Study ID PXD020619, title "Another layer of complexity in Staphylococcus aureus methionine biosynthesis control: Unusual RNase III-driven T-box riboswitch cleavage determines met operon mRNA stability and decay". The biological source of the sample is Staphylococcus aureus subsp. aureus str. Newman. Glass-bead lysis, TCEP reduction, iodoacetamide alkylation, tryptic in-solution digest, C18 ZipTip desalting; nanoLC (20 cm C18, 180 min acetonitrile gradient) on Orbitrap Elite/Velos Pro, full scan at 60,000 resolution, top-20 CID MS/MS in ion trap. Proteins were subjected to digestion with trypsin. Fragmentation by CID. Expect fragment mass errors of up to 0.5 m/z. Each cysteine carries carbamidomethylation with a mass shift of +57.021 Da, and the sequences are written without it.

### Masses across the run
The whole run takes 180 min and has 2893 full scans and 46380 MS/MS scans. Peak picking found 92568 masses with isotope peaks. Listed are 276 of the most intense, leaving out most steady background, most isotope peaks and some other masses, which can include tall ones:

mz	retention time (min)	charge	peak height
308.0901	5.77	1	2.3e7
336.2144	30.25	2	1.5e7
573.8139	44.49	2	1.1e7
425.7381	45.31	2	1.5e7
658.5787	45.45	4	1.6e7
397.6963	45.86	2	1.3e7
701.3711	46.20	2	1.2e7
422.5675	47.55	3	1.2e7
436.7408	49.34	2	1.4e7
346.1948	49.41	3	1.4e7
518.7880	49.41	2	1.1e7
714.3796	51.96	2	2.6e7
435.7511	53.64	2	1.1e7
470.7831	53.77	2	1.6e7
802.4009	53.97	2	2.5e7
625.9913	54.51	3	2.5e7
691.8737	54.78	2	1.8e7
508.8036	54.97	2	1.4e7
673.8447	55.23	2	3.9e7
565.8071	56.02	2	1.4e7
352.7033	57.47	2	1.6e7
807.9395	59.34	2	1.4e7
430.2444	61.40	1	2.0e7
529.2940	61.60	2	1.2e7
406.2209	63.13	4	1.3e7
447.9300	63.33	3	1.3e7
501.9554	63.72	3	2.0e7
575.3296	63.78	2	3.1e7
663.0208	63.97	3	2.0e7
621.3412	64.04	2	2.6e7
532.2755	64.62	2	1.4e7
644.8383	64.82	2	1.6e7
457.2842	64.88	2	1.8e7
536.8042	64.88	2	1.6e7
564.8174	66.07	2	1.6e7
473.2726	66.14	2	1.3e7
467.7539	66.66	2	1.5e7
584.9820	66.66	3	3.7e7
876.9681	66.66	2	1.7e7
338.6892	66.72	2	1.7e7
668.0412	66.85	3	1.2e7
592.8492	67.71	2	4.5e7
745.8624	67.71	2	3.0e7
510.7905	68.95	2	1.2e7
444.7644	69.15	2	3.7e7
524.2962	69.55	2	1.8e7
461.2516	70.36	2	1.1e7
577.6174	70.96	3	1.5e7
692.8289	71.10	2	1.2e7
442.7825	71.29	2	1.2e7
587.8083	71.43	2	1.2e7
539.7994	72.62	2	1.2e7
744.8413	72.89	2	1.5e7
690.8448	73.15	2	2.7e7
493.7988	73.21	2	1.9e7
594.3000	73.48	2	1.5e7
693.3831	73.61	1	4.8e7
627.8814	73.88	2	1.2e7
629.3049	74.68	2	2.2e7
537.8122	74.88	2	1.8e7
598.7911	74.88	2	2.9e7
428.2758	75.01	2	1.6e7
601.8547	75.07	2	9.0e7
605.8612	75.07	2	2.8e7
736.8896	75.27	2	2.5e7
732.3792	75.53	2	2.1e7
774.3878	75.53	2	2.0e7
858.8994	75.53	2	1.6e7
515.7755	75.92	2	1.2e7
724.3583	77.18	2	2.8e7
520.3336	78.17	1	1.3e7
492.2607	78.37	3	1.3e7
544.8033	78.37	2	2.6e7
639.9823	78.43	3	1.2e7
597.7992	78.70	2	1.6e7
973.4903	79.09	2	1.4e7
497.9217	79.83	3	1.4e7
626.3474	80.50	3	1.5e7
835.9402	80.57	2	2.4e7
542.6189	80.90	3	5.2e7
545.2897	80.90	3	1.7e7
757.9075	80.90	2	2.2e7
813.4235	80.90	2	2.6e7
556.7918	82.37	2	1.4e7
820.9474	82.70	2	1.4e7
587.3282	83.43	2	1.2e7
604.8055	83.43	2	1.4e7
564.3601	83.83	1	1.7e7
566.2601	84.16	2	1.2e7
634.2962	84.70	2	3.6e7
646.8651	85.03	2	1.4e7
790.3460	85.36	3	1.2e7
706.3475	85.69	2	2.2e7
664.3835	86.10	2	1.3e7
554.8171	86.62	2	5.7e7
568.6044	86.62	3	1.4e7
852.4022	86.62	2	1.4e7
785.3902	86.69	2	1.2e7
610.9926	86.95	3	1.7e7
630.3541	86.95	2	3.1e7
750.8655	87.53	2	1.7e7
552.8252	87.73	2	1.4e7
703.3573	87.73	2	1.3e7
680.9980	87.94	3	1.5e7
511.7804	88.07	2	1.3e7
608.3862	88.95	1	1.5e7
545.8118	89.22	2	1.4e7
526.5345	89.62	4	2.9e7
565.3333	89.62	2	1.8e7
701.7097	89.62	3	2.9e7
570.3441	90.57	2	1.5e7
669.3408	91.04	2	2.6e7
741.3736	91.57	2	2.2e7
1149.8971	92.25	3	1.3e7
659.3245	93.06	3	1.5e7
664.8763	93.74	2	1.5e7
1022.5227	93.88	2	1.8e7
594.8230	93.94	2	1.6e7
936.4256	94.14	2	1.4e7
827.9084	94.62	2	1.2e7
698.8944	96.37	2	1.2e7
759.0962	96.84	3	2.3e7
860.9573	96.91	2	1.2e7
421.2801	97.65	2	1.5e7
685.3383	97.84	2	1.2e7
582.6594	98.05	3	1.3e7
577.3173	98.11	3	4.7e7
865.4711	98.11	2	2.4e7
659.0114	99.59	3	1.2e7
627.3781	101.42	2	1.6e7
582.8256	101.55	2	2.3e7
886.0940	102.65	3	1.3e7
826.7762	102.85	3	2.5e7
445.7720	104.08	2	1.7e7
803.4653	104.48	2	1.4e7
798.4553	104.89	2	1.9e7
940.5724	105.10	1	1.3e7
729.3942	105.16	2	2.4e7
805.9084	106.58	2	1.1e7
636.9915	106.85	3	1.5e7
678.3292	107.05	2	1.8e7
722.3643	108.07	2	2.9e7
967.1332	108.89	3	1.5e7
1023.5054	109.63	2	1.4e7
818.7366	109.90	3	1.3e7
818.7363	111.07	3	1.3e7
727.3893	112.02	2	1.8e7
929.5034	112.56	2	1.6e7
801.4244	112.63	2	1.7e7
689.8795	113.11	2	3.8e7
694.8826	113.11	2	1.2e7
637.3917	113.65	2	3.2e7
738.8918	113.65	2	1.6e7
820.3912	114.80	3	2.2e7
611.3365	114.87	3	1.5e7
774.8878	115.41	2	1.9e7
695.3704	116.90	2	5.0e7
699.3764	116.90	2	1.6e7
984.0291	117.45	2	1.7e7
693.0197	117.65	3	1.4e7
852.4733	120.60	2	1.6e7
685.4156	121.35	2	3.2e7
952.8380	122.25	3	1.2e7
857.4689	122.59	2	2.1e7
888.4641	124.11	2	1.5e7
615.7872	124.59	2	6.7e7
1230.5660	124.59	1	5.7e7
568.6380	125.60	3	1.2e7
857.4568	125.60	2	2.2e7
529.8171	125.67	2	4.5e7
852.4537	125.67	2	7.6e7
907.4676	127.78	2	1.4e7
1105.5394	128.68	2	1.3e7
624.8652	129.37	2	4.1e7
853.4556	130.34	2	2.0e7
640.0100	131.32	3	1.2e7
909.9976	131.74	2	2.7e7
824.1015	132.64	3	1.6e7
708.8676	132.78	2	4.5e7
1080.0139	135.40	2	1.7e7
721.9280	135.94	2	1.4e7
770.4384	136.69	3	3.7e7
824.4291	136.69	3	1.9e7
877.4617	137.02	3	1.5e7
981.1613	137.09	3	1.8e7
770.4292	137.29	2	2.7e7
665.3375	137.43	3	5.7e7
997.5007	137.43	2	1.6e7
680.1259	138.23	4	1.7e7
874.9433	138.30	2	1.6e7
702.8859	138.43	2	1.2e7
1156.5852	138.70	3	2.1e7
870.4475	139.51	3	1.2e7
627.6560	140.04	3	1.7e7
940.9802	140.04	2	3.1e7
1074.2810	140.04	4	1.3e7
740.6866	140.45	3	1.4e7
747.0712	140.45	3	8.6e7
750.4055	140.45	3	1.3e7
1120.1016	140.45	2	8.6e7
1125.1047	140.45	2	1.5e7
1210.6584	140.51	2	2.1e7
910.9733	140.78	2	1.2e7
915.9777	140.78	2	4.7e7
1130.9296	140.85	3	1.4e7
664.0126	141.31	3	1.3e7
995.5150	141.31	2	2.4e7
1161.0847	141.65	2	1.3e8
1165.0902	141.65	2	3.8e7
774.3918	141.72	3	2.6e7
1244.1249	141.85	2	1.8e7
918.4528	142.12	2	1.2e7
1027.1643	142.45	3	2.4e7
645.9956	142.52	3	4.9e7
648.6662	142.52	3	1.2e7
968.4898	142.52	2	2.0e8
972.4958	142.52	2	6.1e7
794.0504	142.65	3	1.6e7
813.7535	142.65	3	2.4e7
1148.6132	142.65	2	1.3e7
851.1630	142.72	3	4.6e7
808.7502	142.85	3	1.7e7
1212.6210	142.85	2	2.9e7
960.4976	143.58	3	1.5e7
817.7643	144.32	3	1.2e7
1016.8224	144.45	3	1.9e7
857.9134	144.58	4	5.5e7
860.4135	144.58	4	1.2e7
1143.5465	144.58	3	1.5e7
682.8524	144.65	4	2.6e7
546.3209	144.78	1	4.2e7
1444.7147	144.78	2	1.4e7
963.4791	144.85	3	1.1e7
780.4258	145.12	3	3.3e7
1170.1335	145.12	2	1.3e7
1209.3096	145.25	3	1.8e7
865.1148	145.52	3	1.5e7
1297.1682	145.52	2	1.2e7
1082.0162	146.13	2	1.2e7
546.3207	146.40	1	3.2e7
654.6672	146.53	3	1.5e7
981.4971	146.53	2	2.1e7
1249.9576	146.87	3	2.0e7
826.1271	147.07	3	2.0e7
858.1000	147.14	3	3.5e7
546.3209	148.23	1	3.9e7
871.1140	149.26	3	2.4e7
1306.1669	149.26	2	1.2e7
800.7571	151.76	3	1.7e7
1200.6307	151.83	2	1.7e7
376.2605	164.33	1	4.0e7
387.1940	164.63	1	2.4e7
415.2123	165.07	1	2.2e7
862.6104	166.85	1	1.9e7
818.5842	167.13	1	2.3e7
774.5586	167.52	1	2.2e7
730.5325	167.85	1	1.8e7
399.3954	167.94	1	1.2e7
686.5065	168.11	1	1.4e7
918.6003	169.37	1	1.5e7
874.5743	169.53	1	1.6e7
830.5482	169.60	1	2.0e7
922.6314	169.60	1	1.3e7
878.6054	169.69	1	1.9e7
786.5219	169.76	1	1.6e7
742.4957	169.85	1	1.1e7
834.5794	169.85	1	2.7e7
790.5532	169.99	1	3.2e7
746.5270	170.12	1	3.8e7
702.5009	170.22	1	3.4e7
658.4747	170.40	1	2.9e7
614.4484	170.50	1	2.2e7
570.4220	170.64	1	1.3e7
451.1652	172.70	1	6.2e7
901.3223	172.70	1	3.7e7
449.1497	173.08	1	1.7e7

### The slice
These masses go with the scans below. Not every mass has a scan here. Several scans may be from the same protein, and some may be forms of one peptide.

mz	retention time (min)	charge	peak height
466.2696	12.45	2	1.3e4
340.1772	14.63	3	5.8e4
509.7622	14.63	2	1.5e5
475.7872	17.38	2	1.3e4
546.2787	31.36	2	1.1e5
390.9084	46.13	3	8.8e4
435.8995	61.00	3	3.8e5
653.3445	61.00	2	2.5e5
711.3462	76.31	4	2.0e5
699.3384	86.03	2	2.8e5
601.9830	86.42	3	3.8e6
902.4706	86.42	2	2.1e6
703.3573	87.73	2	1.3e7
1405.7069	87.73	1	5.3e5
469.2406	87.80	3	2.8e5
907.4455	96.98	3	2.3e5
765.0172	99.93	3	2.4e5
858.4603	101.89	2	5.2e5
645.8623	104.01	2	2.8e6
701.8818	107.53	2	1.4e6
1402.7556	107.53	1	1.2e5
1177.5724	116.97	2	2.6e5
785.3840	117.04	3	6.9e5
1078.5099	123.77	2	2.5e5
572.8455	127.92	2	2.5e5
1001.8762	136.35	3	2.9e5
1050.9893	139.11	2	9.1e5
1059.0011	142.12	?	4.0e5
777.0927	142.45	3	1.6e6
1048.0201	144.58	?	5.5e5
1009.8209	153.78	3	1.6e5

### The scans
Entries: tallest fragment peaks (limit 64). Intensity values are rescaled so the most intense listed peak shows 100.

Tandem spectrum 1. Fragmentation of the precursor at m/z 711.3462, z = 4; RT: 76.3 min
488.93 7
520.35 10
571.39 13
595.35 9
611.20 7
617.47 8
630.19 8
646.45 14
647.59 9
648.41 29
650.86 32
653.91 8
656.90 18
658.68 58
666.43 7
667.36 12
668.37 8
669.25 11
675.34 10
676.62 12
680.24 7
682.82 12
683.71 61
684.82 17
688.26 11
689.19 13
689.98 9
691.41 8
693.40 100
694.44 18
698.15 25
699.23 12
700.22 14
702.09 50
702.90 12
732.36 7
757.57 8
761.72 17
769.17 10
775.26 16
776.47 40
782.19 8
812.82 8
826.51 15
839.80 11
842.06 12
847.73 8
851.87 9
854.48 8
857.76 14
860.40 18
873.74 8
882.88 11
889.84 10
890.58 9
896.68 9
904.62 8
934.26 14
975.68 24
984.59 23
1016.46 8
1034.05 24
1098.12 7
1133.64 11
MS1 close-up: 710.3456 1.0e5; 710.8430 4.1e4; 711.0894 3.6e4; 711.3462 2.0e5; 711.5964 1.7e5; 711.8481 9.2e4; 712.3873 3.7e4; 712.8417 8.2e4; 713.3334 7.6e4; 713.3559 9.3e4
Top hit: VGKPYCPNHNIEIESQTVQQMVDR
P(correct): 0.90
Assignments: {"776.47": "y6", "648.41": "y5", "1034.05": "b18++", "984.59": "b17++", "826.51": "b14++", "934.26": "b16++", "520.35": "y4", "782.19": "y13++", "1098.12": "b19++", "488.93": "y8++"}

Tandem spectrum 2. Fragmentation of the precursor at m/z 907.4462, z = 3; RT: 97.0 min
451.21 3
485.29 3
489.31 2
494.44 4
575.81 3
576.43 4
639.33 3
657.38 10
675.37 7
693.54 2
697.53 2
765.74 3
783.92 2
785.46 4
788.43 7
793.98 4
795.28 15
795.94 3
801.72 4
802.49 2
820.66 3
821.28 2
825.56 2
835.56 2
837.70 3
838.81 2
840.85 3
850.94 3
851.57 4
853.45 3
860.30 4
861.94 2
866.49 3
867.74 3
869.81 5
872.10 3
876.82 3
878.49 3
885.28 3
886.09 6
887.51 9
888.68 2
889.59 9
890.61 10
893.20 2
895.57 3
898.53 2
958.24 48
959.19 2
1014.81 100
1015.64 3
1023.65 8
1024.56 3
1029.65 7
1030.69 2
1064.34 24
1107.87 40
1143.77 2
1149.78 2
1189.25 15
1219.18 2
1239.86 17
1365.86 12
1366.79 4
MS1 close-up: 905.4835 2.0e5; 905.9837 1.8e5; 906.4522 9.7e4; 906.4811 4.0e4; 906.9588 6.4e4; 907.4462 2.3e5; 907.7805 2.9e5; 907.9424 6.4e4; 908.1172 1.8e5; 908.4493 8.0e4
Top hit: ELTYSVIVPESHPNMPSTVTEAYR
P(correct): 0.99
Assignments: {"1014.81": "y18++", "958.24": "y17++", "1107.87": "y20++", "1064.34": "y19++", "1239.86": "y22++", "795.28": "y14++", "1189.25": "y21++", "1365.86": "y12", "887.51": "b8-H2O", "1023.65": "y9", "788.43": "b7-H2O", "1366.79": "y12 iso1", "1024.56": "y9 iso1", "639.33": "y5", "693.54": "b6", "489.31": "b4-H2O", "783.92": "b14++", "888.68": "b8-H2O iso1"}

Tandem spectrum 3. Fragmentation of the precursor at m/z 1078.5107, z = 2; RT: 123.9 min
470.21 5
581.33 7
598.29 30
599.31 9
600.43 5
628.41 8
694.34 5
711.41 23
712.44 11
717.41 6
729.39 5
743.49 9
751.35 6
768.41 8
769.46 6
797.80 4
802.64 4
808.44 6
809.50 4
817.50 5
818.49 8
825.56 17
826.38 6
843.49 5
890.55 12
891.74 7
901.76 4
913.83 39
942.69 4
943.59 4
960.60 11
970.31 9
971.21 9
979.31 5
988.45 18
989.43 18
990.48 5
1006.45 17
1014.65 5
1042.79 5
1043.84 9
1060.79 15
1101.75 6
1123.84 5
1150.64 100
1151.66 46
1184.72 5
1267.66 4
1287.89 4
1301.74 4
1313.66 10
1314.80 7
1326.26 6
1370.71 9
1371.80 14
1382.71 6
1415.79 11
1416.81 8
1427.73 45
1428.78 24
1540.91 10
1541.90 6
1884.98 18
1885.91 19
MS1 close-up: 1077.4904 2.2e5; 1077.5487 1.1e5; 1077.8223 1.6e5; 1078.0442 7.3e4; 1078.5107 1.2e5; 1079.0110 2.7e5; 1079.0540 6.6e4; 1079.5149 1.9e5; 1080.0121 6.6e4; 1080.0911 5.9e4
Top hit: EPFNQLGGYPYFDQIDPR
P(correct): 0.99
Assignments: {"1150.64": "y9", "1151.66": "y9 iso1", "1427.73": "y12", "598.29": "b5-H2O", "1428.78": "y12 iso1", "711.41": "b6-H2O", "1885.91": "b16 iso1", "988.45": "b9-H2O", "1884.98": "b16", "1006.45": "b9", "825.56": "b8-H2O", "890.55": "y7", "1540.91": "y13", "1313.66": "y10", "1370.71": "y11", "743.49": "y6", "628.41": "y5", "768.41": "b7-H2O", "891.74": "y7 iso1", "1314.80": "y10 iso1", "1541.90": "y13 iso1", "843.49": "b8", "729.39": "b6", "470.21": "b4-H2O"}

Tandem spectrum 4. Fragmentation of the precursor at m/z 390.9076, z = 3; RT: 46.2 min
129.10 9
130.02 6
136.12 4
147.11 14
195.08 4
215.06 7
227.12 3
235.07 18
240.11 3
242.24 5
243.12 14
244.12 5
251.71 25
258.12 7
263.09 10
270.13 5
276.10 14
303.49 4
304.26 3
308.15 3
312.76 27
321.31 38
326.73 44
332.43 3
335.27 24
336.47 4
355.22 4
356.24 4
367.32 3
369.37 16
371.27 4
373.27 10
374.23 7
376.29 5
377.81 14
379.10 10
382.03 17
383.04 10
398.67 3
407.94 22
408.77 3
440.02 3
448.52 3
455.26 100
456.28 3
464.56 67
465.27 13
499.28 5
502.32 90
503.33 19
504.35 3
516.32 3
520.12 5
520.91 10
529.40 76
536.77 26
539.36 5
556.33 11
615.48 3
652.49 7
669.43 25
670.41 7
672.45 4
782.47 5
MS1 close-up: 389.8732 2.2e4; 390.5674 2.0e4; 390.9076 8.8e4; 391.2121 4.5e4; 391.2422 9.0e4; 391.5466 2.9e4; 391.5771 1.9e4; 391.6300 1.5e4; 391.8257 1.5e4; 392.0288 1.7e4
Top hit: LKEQGLIIEK
P(correct): 0.99
Assignments: {"502.32": "y4", "529.40": "y9++", "251.71": "y4++", "669.43": "b6", "335.27": "b6++", "503.33": "y4 iso1", "276.10": "y2", "147.11": "y1", "465.27": "y8++", "556.33": "b5", "129.10": "y1-H2O", "670.41": "b6 iso1", "258.12": "y2-H2O", "782.47": "b7", "499.28": "b4", "242.24": "b2", "672.45": "y6", "615.48": "y5"}

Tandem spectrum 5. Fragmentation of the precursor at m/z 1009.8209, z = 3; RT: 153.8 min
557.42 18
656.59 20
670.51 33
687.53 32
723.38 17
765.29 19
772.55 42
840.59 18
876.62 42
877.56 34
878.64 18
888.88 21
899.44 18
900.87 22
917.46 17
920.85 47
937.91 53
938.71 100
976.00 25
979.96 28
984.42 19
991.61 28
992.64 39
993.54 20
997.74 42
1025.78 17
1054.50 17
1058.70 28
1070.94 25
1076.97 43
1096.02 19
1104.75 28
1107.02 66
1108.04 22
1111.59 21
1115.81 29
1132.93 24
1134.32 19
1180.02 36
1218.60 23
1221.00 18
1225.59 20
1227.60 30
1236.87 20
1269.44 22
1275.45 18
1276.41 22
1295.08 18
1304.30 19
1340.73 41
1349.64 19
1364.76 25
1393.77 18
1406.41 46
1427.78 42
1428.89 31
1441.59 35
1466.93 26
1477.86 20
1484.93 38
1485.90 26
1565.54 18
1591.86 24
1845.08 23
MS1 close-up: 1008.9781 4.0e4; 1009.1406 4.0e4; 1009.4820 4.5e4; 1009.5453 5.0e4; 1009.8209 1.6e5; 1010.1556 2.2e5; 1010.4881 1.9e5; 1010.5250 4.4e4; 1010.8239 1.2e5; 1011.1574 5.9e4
Top hit: AQDELLQNIYQQVGSDWYDVMEALAK
P(correct): 0.90
Assignments: {"920.85": "y16++", "1076.97": "b18++", "772.55": "b13++", "876.62": "y8", "1427.78": "y12", "1340.73": "y11", "1484.93": "y13", "1180.02": "y20++", "1441.59": "b25++", "670.51": "b6", "1428.89": "y12 iso1", "1115.81": "y19++", "1058.70": "y18++", "1485.90": "y13 iso1", "1225.59": "y10", "1134.32": "b19++", "557.42": "b5", "1025.78": "b9"}

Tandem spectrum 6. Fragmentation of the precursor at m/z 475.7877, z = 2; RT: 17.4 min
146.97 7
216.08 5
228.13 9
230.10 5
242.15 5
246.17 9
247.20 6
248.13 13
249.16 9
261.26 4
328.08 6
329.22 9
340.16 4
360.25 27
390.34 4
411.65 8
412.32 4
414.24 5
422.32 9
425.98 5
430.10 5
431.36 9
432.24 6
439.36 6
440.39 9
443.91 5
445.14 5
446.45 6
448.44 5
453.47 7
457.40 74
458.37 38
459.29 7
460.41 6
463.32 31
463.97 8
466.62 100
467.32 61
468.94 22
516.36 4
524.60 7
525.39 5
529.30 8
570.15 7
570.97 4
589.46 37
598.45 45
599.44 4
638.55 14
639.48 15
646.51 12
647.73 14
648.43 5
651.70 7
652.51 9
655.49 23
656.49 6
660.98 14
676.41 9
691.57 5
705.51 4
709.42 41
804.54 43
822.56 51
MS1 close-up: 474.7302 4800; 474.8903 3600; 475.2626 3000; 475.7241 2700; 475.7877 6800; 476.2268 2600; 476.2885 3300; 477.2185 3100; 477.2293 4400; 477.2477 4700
Top hit: KLASEFKK
P(correct): 0.95
Assignments: {"466.62": "precursor-H2O++", "822.56": "y7", "804.54": "b7", "709.42": "y6", "638.55": "y5", "422.32": "y3", "676.41": "b6", "529.30": "b5", "242.15": "b2", "648.43": "a6"}

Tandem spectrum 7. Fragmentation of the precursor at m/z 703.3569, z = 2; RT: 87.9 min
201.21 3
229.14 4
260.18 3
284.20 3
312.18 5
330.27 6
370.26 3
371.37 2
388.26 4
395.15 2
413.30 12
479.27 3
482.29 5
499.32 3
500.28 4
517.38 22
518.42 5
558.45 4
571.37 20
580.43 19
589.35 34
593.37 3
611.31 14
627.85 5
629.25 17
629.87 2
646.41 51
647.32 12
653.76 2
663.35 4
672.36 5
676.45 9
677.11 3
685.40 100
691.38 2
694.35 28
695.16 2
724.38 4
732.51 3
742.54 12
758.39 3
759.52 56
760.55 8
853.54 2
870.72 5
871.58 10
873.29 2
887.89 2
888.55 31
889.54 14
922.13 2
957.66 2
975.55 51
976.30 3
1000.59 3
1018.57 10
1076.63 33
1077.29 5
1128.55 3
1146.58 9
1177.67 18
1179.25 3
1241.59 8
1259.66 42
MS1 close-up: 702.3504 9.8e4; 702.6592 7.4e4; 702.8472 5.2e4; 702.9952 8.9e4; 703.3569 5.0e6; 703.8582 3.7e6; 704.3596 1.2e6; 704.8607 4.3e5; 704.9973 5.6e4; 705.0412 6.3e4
Top hit: DLTTSEIEEQIK
P(correct): 0.99
Assignments: {"759.52": "y6", "646.41": "y5", "975.55": "y8", "1259.66": "b11", "589.35": "y10++", "1076.63": "y9", "888.55": "y7", "694.35": "precursor-H2O++", "517.38": "y4", "580.43": "y10-H2O++", "1177.67": "y10", "629.25": "b6-H2O", "413.30": "b4-H2O", "742.54": "b7-H2O or y6-NH3", "871.58": "y7-NH3 or b8-H2O", "1018.57": "b9", "1146.58": "b10", "1241.59": "b11-H2O", "330.27": "b3", "312.18": "b3-H2O", "388.26": "y3", "229.14": "b2", "201.21": "a2", "260.18": "y2", "1128.55": "b10-H2O", "370.26": "y3-H2O", "1000.59": "b9-H2O", "499.32": "y4-H2O", "732.51": "a7", "957.66": "y8-H2O"}

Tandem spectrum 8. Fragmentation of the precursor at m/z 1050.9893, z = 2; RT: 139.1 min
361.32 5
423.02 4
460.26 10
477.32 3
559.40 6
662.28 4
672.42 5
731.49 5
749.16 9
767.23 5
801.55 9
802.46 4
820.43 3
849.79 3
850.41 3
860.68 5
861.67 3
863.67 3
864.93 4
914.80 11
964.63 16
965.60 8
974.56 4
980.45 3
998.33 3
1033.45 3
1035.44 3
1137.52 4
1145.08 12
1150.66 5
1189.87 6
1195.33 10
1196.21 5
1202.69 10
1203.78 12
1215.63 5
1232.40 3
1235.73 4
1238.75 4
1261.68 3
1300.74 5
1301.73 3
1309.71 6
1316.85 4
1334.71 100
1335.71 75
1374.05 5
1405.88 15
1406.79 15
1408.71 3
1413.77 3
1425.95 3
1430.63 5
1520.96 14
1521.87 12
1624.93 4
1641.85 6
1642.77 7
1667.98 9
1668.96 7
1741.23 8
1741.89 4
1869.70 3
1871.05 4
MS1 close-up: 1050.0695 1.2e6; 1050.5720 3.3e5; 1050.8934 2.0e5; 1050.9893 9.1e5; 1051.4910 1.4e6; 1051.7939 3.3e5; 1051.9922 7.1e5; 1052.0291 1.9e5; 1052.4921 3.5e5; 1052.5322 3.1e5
Top hit: SSVCFDAPSWYELVVEGR
P(correct): 0.99
Assignments: {"1334.71": "y11", "1335.71": "y11 iso1", "964.63": "y8", "1406.79": "y12 iso1", "1405.88": "y12", "1520.96": "y13", "1521.87": "y13 iso1", "914.80": "y15++", "460.26": "y4", "749.16": "b7-H2O", "1667.98": "y14", "801.55": "y7", "965.60": "y8 iso1", "1668.96": "y14 iso1", "1642.77": "b14 iso1", "559.40": "y5", "1641.85": "b14", "767.23": "b7", "361.32": "y3", "1150.66": "y9", "672.42": "y6", "1300.74": "b11", "1137.52": "b10", "802.46": "y7 iso1", "1316.85": "y11-H2O", "1301.73": "b11 iso1"}

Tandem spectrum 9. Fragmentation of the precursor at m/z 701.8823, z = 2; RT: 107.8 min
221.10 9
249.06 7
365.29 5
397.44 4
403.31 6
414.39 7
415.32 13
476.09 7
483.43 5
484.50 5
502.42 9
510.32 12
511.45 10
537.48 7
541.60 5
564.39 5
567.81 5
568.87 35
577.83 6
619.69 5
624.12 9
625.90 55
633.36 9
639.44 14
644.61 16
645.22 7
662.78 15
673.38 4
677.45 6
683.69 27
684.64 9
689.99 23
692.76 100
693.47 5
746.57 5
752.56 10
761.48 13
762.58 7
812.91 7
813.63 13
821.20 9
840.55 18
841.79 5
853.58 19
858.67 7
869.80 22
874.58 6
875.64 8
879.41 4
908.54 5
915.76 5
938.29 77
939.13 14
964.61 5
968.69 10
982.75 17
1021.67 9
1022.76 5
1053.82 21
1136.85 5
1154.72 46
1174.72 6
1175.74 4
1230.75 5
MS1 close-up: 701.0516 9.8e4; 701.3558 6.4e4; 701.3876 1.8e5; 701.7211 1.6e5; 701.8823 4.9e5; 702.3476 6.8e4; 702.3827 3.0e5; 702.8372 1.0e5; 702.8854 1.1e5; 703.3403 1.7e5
Top hit: TFTAETLELLEK[Label:13C(6)15N(2)]
P(correct): 0.99
Assignments: {"692.76": "precursor-H2O++", "1154.72": "y10", "568.87": "y10-H2O++", "1053.82": "y9", "853.58": "y7", "982.75": "y8", "639.44": "y5", "510.32": "y4", "752.56": "y6", "633.36": "b6-H2O", "221.10": "a2", "875.64": "b8-H2O", "249.06": "b2", "577.83": "y10++", "403.31": "b4-H2O", "746.57": "b7-H2O", "1136.85": "y10-H2O", "1230.75": "b11-H2O", "964.61": "y8-H2O", "397.44": "y3"}

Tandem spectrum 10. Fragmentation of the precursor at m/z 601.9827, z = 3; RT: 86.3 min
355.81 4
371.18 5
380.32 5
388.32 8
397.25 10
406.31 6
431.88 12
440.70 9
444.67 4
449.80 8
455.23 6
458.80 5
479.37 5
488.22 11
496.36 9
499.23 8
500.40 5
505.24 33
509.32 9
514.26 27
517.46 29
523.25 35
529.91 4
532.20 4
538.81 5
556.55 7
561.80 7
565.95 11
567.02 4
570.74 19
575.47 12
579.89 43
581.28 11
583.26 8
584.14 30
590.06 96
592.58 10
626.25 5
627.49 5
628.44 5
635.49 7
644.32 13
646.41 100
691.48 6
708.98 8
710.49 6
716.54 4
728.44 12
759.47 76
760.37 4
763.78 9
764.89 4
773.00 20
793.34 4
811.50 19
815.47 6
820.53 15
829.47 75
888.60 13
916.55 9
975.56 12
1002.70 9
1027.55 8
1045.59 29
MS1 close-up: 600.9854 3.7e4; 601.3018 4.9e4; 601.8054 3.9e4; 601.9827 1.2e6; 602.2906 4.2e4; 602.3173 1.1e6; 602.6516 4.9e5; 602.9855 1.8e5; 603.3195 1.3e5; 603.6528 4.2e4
Relative to scan 7, this peptide measures about 398.23 Da heavier. Recurring here: that scan's y3, y4, y5, y6, y7 and y8. Moved by the same mass: that scan's b3 to 728.44 (b6 here).
Top hit: EIRDLTTSEIEEQIK
P(correct): 0.99
Assignments: {"646.41": "y5", "759.47": "y6", "829.47": "b7 or b14++", "579.89": "b10++", "523.25": "b9++", "517.46": "y4", "1045.59": "b9", "514.26": "b4 or b9-H2O++", "811.50": "b7-H2O", "820.53": "b14-H2O++", "888.60": "y7", "644.32": "b11++", "728.44": "b6", "975.56": "y8", "488.22": "y8++", "916.55": "b8", "496.36": "b4-H2O", "388.32": "y3", "1027.55": "b9-H2O", "708.98": "b12++", "710.49": "b6-H2O", "380.32": "y6++", "628.44": "y5-H2O", "458.80": "b8++", "538.81": "y9++", "760.37": "y6 iso1"}

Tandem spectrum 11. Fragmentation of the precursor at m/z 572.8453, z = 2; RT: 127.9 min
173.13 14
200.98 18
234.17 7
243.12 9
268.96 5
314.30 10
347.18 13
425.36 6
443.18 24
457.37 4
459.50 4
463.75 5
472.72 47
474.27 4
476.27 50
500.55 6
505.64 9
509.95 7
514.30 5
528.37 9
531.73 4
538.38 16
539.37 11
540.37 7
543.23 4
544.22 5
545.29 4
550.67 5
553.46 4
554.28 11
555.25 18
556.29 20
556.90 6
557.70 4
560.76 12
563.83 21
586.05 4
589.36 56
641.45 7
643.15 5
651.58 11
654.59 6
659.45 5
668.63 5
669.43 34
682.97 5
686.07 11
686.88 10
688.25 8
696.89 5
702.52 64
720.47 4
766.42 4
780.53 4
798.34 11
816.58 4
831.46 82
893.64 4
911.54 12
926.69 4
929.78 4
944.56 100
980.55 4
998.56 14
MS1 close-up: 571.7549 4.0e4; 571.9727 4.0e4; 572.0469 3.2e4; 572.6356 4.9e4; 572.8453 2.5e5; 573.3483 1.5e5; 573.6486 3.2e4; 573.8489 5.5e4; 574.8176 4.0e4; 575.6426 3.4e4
Top hit: SLLEILEISK
P(correct): 0.99
Assignments: {"944.56": "y8", "831.46": "y7", "702.52": "y6", "589.36": "y5", "476.27": "y4", "472.72": "y8++", "669.43": "b6", "443.18": "b4", "563.83": "precursor-H2O++", "556.29": "b5", "200.98": "b2", "538.38": "b5-H2O", "173.13": "a2", "998.56": "b9", "347.18": "y3", "911.54": "b8", "798.34": "b7", "314.30": "b3", "528.37": "a5", "234.17": "y2", "641.45": "a6", "425.36": "b4-H2O", "893.64": "b8-H2O", "980.55": "b9-H2O", "780.53": "b7-H2O"}

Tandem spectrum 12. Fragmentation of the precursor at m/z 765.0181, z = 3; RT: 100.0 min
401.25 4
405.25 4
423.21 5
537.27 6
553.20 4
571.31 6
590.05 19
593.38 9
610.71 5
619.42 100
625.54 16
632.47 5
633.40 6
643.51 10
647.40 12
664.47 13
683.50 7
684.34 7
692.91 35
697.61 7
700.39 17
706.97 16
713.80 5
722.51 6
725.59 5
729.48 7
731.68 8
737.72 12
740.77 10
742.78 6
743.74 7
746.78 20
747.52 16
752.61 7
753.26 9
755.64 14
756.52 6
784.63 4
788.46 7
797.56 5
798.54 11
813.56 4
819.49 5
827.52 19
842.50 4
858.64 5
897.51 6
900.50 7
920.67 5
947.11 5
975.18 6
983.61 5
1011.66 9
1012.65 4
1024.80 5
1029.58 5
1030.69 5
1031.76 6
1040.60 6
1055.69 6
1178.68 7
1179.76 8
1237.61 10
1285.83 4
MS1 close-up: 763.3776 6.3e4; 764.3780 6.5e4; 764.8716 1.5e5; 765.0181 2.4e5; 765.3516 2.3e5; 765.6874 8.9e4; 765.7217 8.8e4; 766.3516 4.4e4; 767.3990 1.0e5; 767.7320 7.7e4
Top hit: FSESHACPICGFSIGELEPR
P(correct): 0.90
Assignments: {"700.39": "y6", "737.72": "y13++", "643.51": "y5", "740.77": "b13++", "1011.66": "b18++", "900.50": "y8", "797.56": "b14++", "947.11": "b17++", "819.49": "b7", "401.25": "y3", "813.56": "y7"}

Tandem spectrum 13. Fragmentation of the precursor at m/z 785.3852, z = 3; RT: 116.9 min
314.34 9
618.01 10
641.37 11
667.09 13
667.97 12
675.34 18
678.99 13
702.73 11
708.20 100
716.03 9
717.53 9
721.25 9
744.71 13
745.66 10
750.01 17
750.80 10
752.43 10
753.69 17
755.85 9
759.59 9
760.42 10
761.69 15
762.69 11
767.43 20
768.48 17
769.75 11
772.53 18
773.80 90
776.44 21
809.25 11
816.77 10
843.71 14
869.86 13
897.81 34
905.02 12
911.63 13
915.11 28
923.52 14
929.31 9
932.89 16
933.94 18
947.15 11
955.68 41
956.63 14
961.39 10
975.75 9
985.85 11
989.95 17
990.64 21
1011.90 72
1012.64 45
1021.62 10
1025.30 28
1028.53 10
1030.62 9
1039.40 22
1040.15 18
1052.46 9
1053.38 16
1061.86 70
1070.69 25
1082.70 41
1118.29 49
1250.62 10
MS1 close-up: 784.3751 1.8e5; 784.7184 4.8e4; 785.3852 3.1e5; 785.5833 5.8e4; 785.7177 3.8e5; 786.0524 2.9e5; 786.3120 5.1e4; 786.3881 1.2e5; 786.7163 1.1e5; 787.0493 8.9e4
Top hit: DVVLDVDSIKEIDENHLNDAT
P(correct): 0.98
Assignments: {"1118.29": "b20++", "1082.70": "b19++", "955.68": "y17-H2O++", "1025.30": "b18++", "1070.69": "y19++", "911.63": "b16++", "641.37": "b6", "1028.53": "y9", "314.34": "b3", "721.25": "b13++"}

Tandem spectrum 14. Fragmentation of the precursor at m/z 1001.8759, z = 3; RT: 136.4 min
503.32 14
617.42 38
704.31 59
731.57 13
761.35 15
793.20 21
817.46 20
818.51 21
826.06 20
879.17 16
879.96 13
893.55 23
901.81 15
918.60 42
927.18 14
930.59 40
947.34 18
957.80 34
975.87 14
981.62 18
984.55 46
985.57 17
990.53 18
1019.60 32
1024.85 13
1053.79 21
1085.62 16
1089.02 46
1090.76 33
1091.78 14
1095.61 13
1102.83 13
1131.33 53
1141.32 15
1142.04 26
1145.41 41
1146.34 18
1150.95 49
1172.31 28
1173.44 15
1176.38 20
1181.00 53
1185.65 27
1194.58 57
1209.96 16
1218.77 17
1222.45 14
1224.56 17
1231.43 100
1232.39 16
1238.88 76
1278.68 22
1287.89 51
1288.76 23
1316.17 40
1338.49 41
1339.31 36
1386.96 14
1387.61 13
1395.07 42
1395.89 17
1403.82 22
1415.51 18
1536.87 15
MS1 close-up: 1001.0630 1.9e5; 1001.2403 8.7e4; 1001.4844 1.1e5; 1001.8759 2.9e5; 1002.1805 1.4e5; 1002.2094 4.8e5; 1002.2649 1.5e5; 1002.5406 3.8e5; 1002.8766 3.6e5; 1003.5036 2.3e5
Top hit: KLQTLVDVGLGYVTLGQQATTLSGGEAQR
P(correct): 0.99
Assignments: {"704.31": "y7", "1194.58": "b23++", "1287.89": "b12", "1150.95": "b22++", "918.60": "y9", "1316.17": "b26++", "617.42": "y6", "957.80": "b18++", "1090.76": "y11", "1019.60": "y10", "1288.76": "b12 iso1", "893.55": "b17++", "1403.82": "y14", "817.46": "y8", "1415.51": "b28++", "1218.77": "y12", "1091.78": "y11 iso1", "503.32": "y4", "1386.96": "b13"}

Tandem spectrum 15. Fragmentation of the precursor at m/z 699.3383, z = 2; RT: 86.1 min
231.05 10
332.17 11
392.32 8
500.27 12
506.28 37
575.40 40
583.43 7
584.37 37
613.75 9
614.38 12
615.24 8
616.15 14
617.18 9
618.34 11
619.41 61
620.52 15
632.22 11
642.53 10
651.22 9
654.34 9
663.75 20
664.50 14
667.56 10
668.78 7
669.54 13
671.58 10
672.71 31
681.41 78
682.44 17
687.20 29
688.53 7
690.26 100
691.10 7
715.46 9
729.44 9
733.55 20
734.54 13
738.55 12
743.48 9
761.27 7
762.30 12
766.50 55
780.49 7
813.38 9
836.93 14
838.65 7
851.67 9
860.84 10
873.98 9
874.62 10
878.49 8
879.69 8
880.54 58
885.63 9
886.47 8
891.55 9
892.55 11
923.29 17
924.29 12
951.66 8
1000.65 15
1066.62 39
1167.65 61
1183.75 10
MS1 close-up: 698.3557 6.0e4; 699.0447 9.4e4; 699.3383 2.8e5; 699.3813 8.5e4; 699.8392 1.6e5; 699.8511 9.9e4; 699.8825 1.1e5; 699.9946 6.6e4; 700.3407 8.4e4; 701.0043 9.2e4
Top hit: TETWNFINTGSK
P(correct): 0.99
Assignments: {"690.26": "precursor-H2O++", "619.41": "y6", "1167.65": "y10", "880.54": "y8", "766.50": "y7", "575.40": "y10-H2O++", "1066.62": "y9", "584.37": "y10++", "506.28": "y5", "620.52": "y6 iso1", "614.38": "b5-H2O", "500.27": "b4-H2O", "762.30": "b6-NH3", "632.22": "b5", "332.17": "b3", "892.55": "b7", "231.05": "b2", "392.32": "y4", "761.27": "b6-H2O"}

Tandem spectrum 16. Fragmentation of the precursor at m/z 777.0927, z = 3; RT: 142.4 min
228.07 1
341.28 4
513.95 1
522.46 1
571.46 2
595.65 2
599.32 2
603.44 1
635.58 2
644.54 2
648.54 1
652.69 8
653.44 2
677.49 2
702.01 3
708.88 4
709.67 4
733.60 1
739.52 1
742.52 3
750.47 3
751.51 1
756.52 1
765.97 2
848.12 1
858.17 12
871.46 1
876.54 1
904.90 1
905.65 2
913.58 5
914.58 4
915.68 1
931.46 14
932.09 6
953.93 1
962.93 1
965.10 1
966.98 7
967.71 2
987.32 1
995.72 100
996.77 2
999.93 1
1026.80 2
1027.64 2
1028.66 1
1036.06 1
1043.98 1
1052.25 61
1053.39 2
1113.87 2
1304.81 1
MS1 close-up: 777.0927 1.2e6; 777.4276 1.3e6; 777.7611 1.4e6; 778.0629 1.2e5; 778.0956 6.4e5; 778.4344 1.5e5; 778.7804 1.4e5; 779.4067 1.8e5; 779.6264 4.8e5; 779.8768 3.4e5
Top hit: NLIGAFYRPTAVIYDLDFLK
P(correct): 0.99
Assignments: {"931.46": "y15++", "652.69": "b12++", "913.58": "y7", "341.28": "b3", "914.58": "y7 iso1", "708.88": "b13++", "750.47": "y6", "635.58": "y5", "751.51": "y6 iso1"}

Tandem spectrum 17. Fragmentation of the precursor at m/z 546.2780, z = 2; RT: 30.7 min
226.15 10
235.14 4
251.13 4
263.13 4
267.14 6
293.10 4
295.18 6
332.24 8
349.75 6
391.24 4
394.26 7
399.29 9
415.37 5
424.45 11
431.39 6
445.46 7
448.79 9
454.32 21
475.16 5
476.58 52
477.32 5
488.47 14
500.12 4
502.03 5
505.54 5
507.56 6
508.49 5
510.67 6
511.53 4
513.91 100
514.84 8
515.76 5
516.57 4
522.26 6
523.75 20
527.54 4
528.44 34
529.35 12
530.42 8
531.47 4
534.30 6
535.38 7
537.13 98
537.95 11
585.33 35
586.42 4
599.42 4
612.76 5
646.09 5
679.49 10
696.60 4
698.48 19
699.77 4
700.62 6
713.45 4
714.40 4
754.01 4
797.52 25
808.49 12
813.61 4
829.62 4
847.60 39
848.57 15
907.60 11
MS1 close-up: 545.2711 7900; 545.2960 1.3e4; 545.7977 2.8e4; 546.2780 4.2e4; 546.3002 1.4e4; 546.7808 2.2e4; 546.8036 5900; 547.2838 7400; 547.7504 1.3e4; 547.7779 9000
Top hit: IAVETM[Oxidation]AGQR
P(correct): 0.80
Assignments: {"537.13": "precursor-H2O++", "454.32": "y8++", "808.49": "y7", "907.60": "y8", "679.49": "y6", "431.39": "y4", "714.40": "b7-H2O"}

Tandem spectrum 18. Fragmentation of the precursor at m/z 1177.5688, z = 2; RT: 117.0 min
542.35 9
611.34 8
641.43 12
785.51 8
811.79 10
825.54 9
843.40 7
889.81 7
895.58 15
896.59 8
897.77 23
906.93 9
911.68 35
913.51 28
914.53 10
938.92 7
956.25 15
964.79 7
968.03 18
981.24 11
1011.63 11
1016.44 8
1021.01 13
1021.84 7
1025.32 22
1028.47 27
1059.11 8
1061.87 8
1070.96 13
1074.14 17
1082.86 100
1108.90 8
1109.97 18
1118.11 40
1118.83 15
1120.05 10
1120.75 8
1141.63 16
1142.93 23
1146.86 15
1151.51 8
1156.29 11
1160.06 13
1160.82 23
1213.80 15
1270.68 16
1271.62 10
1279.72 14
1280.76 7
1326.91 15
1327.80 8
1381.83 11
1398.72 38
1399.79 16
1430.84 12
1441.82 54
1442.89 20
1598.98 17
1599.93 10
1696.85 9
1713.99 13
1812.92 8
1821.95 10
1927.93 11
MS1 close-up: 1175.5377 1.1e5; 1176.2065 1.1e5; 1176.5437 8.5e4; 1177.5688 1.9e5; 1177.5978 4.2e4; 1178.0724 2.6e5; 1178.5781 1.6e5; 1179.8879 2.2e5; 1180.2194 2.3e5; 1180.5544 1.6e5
The same neutral mass as scan 13, in a different charge state and at about the same time. Shared peaks include that scan's b6, b16++, b18++, b19++, b20++ and y9.
Top hit: DVVLDVDSIKEIDENHLNDAT
P(correct): 0.99
Assignments: {"1082.86": "b19++", "1441.82": "b13", "1118.11": "b20++", "1398.72": "y12", "911.68": "b16++", "913.51": "y8", "1028.47": "y9", "1025.32": "b18++", "1442.89": "b13 iso1", "1598.98": "y14", "1270.68": "y11", "1399.79": "y12 iso1", "1141.63": "y10", "1326.91": "b12", "895.58": "y8-H2O", "1213.80": "b11", "1713.99": "y15", "1021.01": "y18++", "641.43": "b6", "1927.93": "y17", "1599.93": "y14 iso1", "914.53": "y8 iso1", "1821.95": "b16", "1271.62": "y11 iso1", "1696.85": "y15-NH3", "825.54": "b8-H2O", "542.35": "b5", "1812.92": "y16", "1327.80": "b12 iso1", "896.59": "y8-H2O iso1", "1061.87": "y19-H2O++", "843.40": "b8", "964.79": "y17++"}

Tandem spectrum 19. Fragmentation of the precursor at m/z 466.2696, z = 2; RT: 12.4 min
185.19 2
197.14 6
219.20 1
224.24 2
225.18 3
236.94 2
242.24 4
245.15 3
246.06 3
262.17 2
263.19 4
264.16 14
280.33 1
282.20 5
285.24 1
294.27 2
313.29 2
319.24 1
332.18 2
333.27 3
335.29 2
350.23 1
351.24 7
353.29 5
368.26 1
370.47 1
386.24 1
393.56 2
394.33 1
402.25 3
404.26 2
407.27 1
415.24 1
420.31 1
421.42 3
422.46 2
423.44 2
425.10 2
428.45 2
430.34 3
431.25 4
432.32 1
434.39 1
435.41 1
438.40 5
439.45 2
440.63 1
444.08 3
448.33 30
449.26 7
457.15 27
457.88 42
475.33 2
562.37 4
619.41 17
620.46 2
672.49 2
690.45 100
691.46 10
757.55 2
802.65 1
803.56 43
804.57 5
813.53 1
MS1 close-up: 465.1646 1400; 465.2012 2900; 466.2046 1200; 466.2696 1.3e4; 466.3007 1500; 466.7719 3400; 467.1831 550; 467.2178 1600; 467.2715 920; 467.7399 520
Top hit: KIAGSAQTR
P(correct): 0.99
Assignments: {"690.45": "y7", "803.56": "y8", "457.15": "precursor-H2O++", "619.41": "y6", "691.46": "y7 iso1", "804.57": "y8 iso1", "353.29": "b4-NH3", "242.24": "b2", "562.37": "y5", "225.18": "b2-NH3", "402.25": "y8++", "475.33": "y4", "404.26": "y3", "620.46": "y6 iso1"}

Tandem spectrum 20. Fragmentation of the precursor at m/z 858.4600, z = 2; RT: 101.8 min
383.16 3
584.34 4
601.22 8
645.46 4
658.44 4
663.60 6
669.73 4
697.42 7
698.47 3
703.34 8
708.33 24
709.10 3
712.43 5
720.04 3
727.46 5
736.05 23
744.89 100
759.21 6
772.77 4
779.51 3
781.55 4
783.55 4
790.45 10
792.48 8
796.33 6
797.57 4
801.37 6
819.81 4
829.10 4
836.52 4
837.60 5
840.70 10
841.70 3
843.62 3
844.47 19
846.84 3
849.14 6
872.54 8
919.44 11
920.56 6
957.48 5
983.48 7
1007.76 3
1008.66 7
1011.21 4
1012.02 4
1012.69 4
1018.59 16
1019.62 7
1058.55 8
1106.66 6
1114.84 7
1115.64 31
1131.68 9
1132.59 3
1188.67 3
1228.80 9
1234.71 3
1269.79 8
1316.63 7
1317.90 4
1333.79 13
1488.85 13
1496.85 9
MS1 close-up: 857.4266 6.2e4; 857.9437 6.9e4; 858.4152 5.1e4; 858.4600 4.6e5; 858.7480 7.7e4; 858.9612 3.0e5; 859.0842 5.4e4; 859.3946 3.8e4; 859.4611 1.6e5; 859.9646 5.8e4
Top hit: NLPYIGTLK[Label:13C(6)15N(2)]PEVYSN
P(correct): 0.99
Assignments: {"744.89": "y13++", "1115.64": "y10", "708.33": "y6", "736.05": "y13-H2O++", "844.47": "y7", "1333.79": "b12", "1488.85": "y13", "1228.80": "y11", "1496.85": "b13", "872.54": "b8", "601.22": "b5", "1058.55": "y9", "1008.66": "b9", "957.48": "y8", "584.34": "b5-NH3", "658.44": "b6", "383.16": "y3", "1234.71": "b11"}

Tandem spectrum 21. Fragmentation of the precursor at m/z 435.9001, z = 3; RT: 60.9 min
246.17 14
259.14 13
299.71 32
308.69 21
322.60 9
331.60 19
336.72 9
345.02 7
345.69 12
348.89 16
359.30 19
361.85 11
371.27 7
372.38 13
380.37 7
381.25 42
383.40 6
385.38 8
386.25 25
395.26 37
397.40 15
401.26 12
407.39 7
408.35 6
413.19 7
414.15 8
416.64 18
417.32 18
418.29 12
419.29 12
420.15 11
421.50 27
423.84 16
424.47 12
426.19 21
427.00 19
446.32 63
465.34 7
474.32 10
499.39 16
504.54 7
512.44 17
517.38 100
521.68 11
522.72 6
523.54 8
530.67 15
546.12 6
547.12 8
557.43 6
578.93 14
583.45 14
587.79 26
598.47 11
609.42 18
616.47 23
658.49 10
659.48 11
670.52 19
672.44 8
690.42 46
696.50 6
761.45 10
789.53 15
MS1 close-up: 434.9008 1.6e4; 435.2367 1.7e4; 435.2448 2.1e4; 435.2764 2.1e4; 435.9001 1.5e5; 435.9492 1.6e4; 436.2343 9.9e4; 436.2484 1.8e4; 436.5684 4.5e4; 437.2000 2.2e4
Top hit: MDKESVVASLAR
P(correct): 0.99
Assignments: {"517.38": "y5", "446.32": "y4", "690.42": "b6", "395.26": "b7++", "299.71": "y6-H2O++", "616.47": "y6", "308.69": "y6++", "359.30": "y3", "499.39": "y5-H2O", "789.53": "b7", "530.67": "y10++ or b10++", "246.17": "y2", "345.69": "b6++", "474.32": "b9++", "672.44": "b6-H2O", "465.34": "b9-H2O++", "557.43": "b11-H2O++"}

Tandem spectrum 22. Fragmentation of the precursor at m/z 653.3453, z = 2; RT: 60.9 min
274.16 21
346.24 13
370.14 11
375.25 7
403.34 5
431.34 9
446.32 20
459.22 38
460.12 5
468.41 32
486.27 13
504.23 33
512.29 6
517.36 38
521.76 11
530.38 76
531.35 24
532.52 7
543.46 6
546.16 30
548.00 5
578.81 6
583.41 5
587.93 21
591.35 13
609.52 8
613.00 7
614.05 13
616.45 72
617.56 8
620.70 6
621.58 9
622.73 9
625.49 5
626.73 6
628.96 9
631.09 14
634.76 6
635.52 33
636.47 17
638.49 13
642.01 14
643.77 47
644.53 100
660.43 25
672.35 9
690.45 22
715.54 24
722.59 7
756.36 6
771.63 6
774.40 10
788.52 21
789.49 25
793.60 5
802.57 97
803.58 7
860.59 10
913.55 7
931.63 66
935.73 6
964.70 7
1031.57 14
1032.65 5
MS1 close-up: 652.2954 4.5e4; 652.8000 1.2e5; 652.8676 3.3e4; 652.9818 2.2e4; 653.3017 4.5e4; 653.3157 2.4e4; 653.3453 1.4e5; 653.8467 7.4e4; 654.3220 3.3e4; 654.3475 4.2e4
The same neutral mass as scan 21, in a different charge state and at about the same time. Recurring here: scan 21's b6, b7, y4, y5 and y6.
Top hit: MDKESVVASLAR
P(correct): 0.99
Assignments: {"644.53": "precursor-H2O++", "802.57": "y8", "530.38": "y10++", "616.45": "y6", "931.63": "y9", "517.36": "y5", "504.23": "b4", "789.49": "b7", "715.54": "y7", "690.45": "b6", "587.93": "y11++", "446.32": "y4", "591.35": "b5", "486.27": "b4-H2O", "860.59": "b8", "672.35": "b6-H2O", "617.56": "y6 iso1", "375.25": "b3", "803.58": "y8 iso1", "913.55": "y9-H2O"}

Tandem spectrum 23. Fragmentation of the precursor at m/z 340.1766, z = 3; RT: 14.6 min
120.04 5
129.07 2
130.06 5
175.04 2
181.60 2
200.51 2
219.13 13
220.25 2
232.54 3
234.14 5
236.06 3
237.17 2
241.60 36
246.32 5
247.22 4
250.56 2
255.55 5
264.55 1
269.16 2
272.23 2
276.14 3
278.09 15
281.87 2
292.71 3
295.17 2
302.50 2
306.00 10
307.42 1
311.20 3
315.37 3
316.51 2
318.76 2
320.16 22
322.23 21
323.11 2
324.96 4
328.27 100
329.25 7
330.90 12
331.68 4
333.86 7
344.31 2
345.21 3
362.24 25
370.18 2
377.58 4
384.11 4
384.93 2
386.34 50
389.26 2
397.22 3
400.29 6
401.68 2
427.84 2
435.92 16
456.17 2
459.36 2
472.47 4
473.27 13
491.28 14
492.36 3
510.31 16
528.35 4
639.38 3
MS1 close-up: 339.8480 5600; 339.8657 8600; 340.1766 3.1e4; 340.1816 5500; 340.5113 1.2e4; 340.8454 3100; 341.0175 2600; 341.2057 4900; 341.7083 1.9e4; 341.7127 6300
Top hit: EREIEQSK
P(correct): 0.95
Assignments: {"362.24": "y3", "320.16": "b5-H2O++", "510.31": "b4-H2O", "491.28": "y4", "473.27": "y4-H2O", "246.32": "y4++", "234.14": "y2", "528.35": "b4", "397.22": "b3-H2O", "492.36": "y4 iso1"}

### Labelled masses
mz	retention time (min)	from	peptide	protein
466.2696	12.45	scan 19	KIAGSAQTR	lipM
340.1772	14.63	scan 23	EREIEQSK	rpmC
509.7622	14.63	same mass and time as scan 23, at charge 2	EREIEQSK	rpmC
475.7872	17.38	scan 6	KLASEFKK	modA
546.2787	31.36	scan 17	IAVETM[Oxidation]AGQR (uncertain)	Uncharacterized protein (W8TPW5), if the peptide is right
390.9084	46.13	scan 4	LKEQGLIIEK	Uncharacterized protein (A0A0H3KAN0)
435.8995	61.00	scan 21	MDKESVVASLAR	Uncharacterized protein (W8TPW5)
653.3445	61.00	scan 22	MDKESVVASLAR	Uncharacterized protein (W8TPW5)
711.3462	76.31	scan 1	VGKPYCPNHNIEIESQTVQQMVDR	uvrA
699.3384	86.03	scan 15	TETWNFINTGSK	lipM
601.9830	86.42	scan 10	EIRDLTTSEIEEQIK	rpmC
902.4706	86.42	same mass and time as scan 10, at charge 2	EIRDLTTSEIEEQIK	rpmC
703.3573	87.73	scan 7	DLTTSEIEEQIK	rpmC
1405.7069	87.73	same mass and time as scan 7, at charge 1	DLTTSEIEEQIK	rpmC
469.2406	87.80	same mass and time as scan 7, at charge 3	DLTTSEIEEQIK	rpmC
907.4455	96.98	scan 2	ELTYSVIVPESHPNMPSTVTEAYR	lipM
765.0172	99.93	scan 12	FSESHACPICGFSIGELEPR	uvrA
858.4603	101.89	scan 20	NLPYIGTLK[Label:13C(6)15N(2)]PEVYSN	hpt
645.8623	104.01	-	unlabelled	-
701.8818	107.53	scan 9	TFTAETLELLEK[Label:13C(6)15N(2)]	Uncharacterized protein (W8U6A7)
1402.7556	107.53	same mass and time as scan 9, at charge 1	TFTAETLELLEK[Label:13C(6)15N(2)]	Uncharacterized protein (W8U6A7)
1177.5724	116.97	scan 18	DVVLDVDSIKEIDENHLNDAT	Uncharacterized protein (W8TPW5)
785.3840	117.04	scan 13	DVVLDVDSIKEIDENHLNDAT	Uncharacterized protein (W8TPW5)
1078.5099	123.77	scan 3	EPFNQLGGYPYFDQIDPR	ywqG
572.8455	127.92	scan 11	SLLEILEISK	Uncharacterized protein (A0A0H3KAN0)
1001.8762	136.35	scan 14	KLQTLVDVGLGYVTLGQQATTLSGGEAQR	uvrA
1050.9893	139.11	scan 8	SSVCFDAPSWYELVVEGR	lipM
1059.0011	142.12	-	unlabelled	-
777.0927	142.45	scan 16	NLIGAFYRPTAVIYDLDFLK	aroB
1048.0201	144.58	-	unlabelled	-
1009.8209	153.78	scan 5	AQDELLQNIYQQVGSDWYDVMEALAK	Uncharacterized protein (A0A0H3KAN0)

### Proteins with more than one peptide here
- Scans 1, 12 and 14: 3 peptides of UvrABC system protein A (uvrA, P63382). These scans cover residues 117-140, 246-265 and 807-835 of its 948 residues.
- Scans 2, 8, 15 and 19: 4 peptides of Octanoyltransferase LipM (lipM, A0A0H3K8B7). These scans cover residues 2-13, 87-110 and 146-172 of its 276 residues.
- Scans 4, 5 and 11: 3 peptides of Uncharacterized protein (NWMN_2527, A0A0H3KAN0). These scans cover residues 54-63, 73-82 and 109-134 of its 151 residues.
- Scans 7, 10 and 23: 3 peptides of Large ribosomal subunit protein uL29 (rpmC, P66172). These scans cover residues 5-19 and 59-66 of its 69 residues.
- Scans 13, 18, 21 and 22: 2 peptides of Uncharacterized protein (ACR79_06565, W8TPW5). These scans cover residues 1-12 and 47-67 of its 67 residues. Scan 17 may belong here too.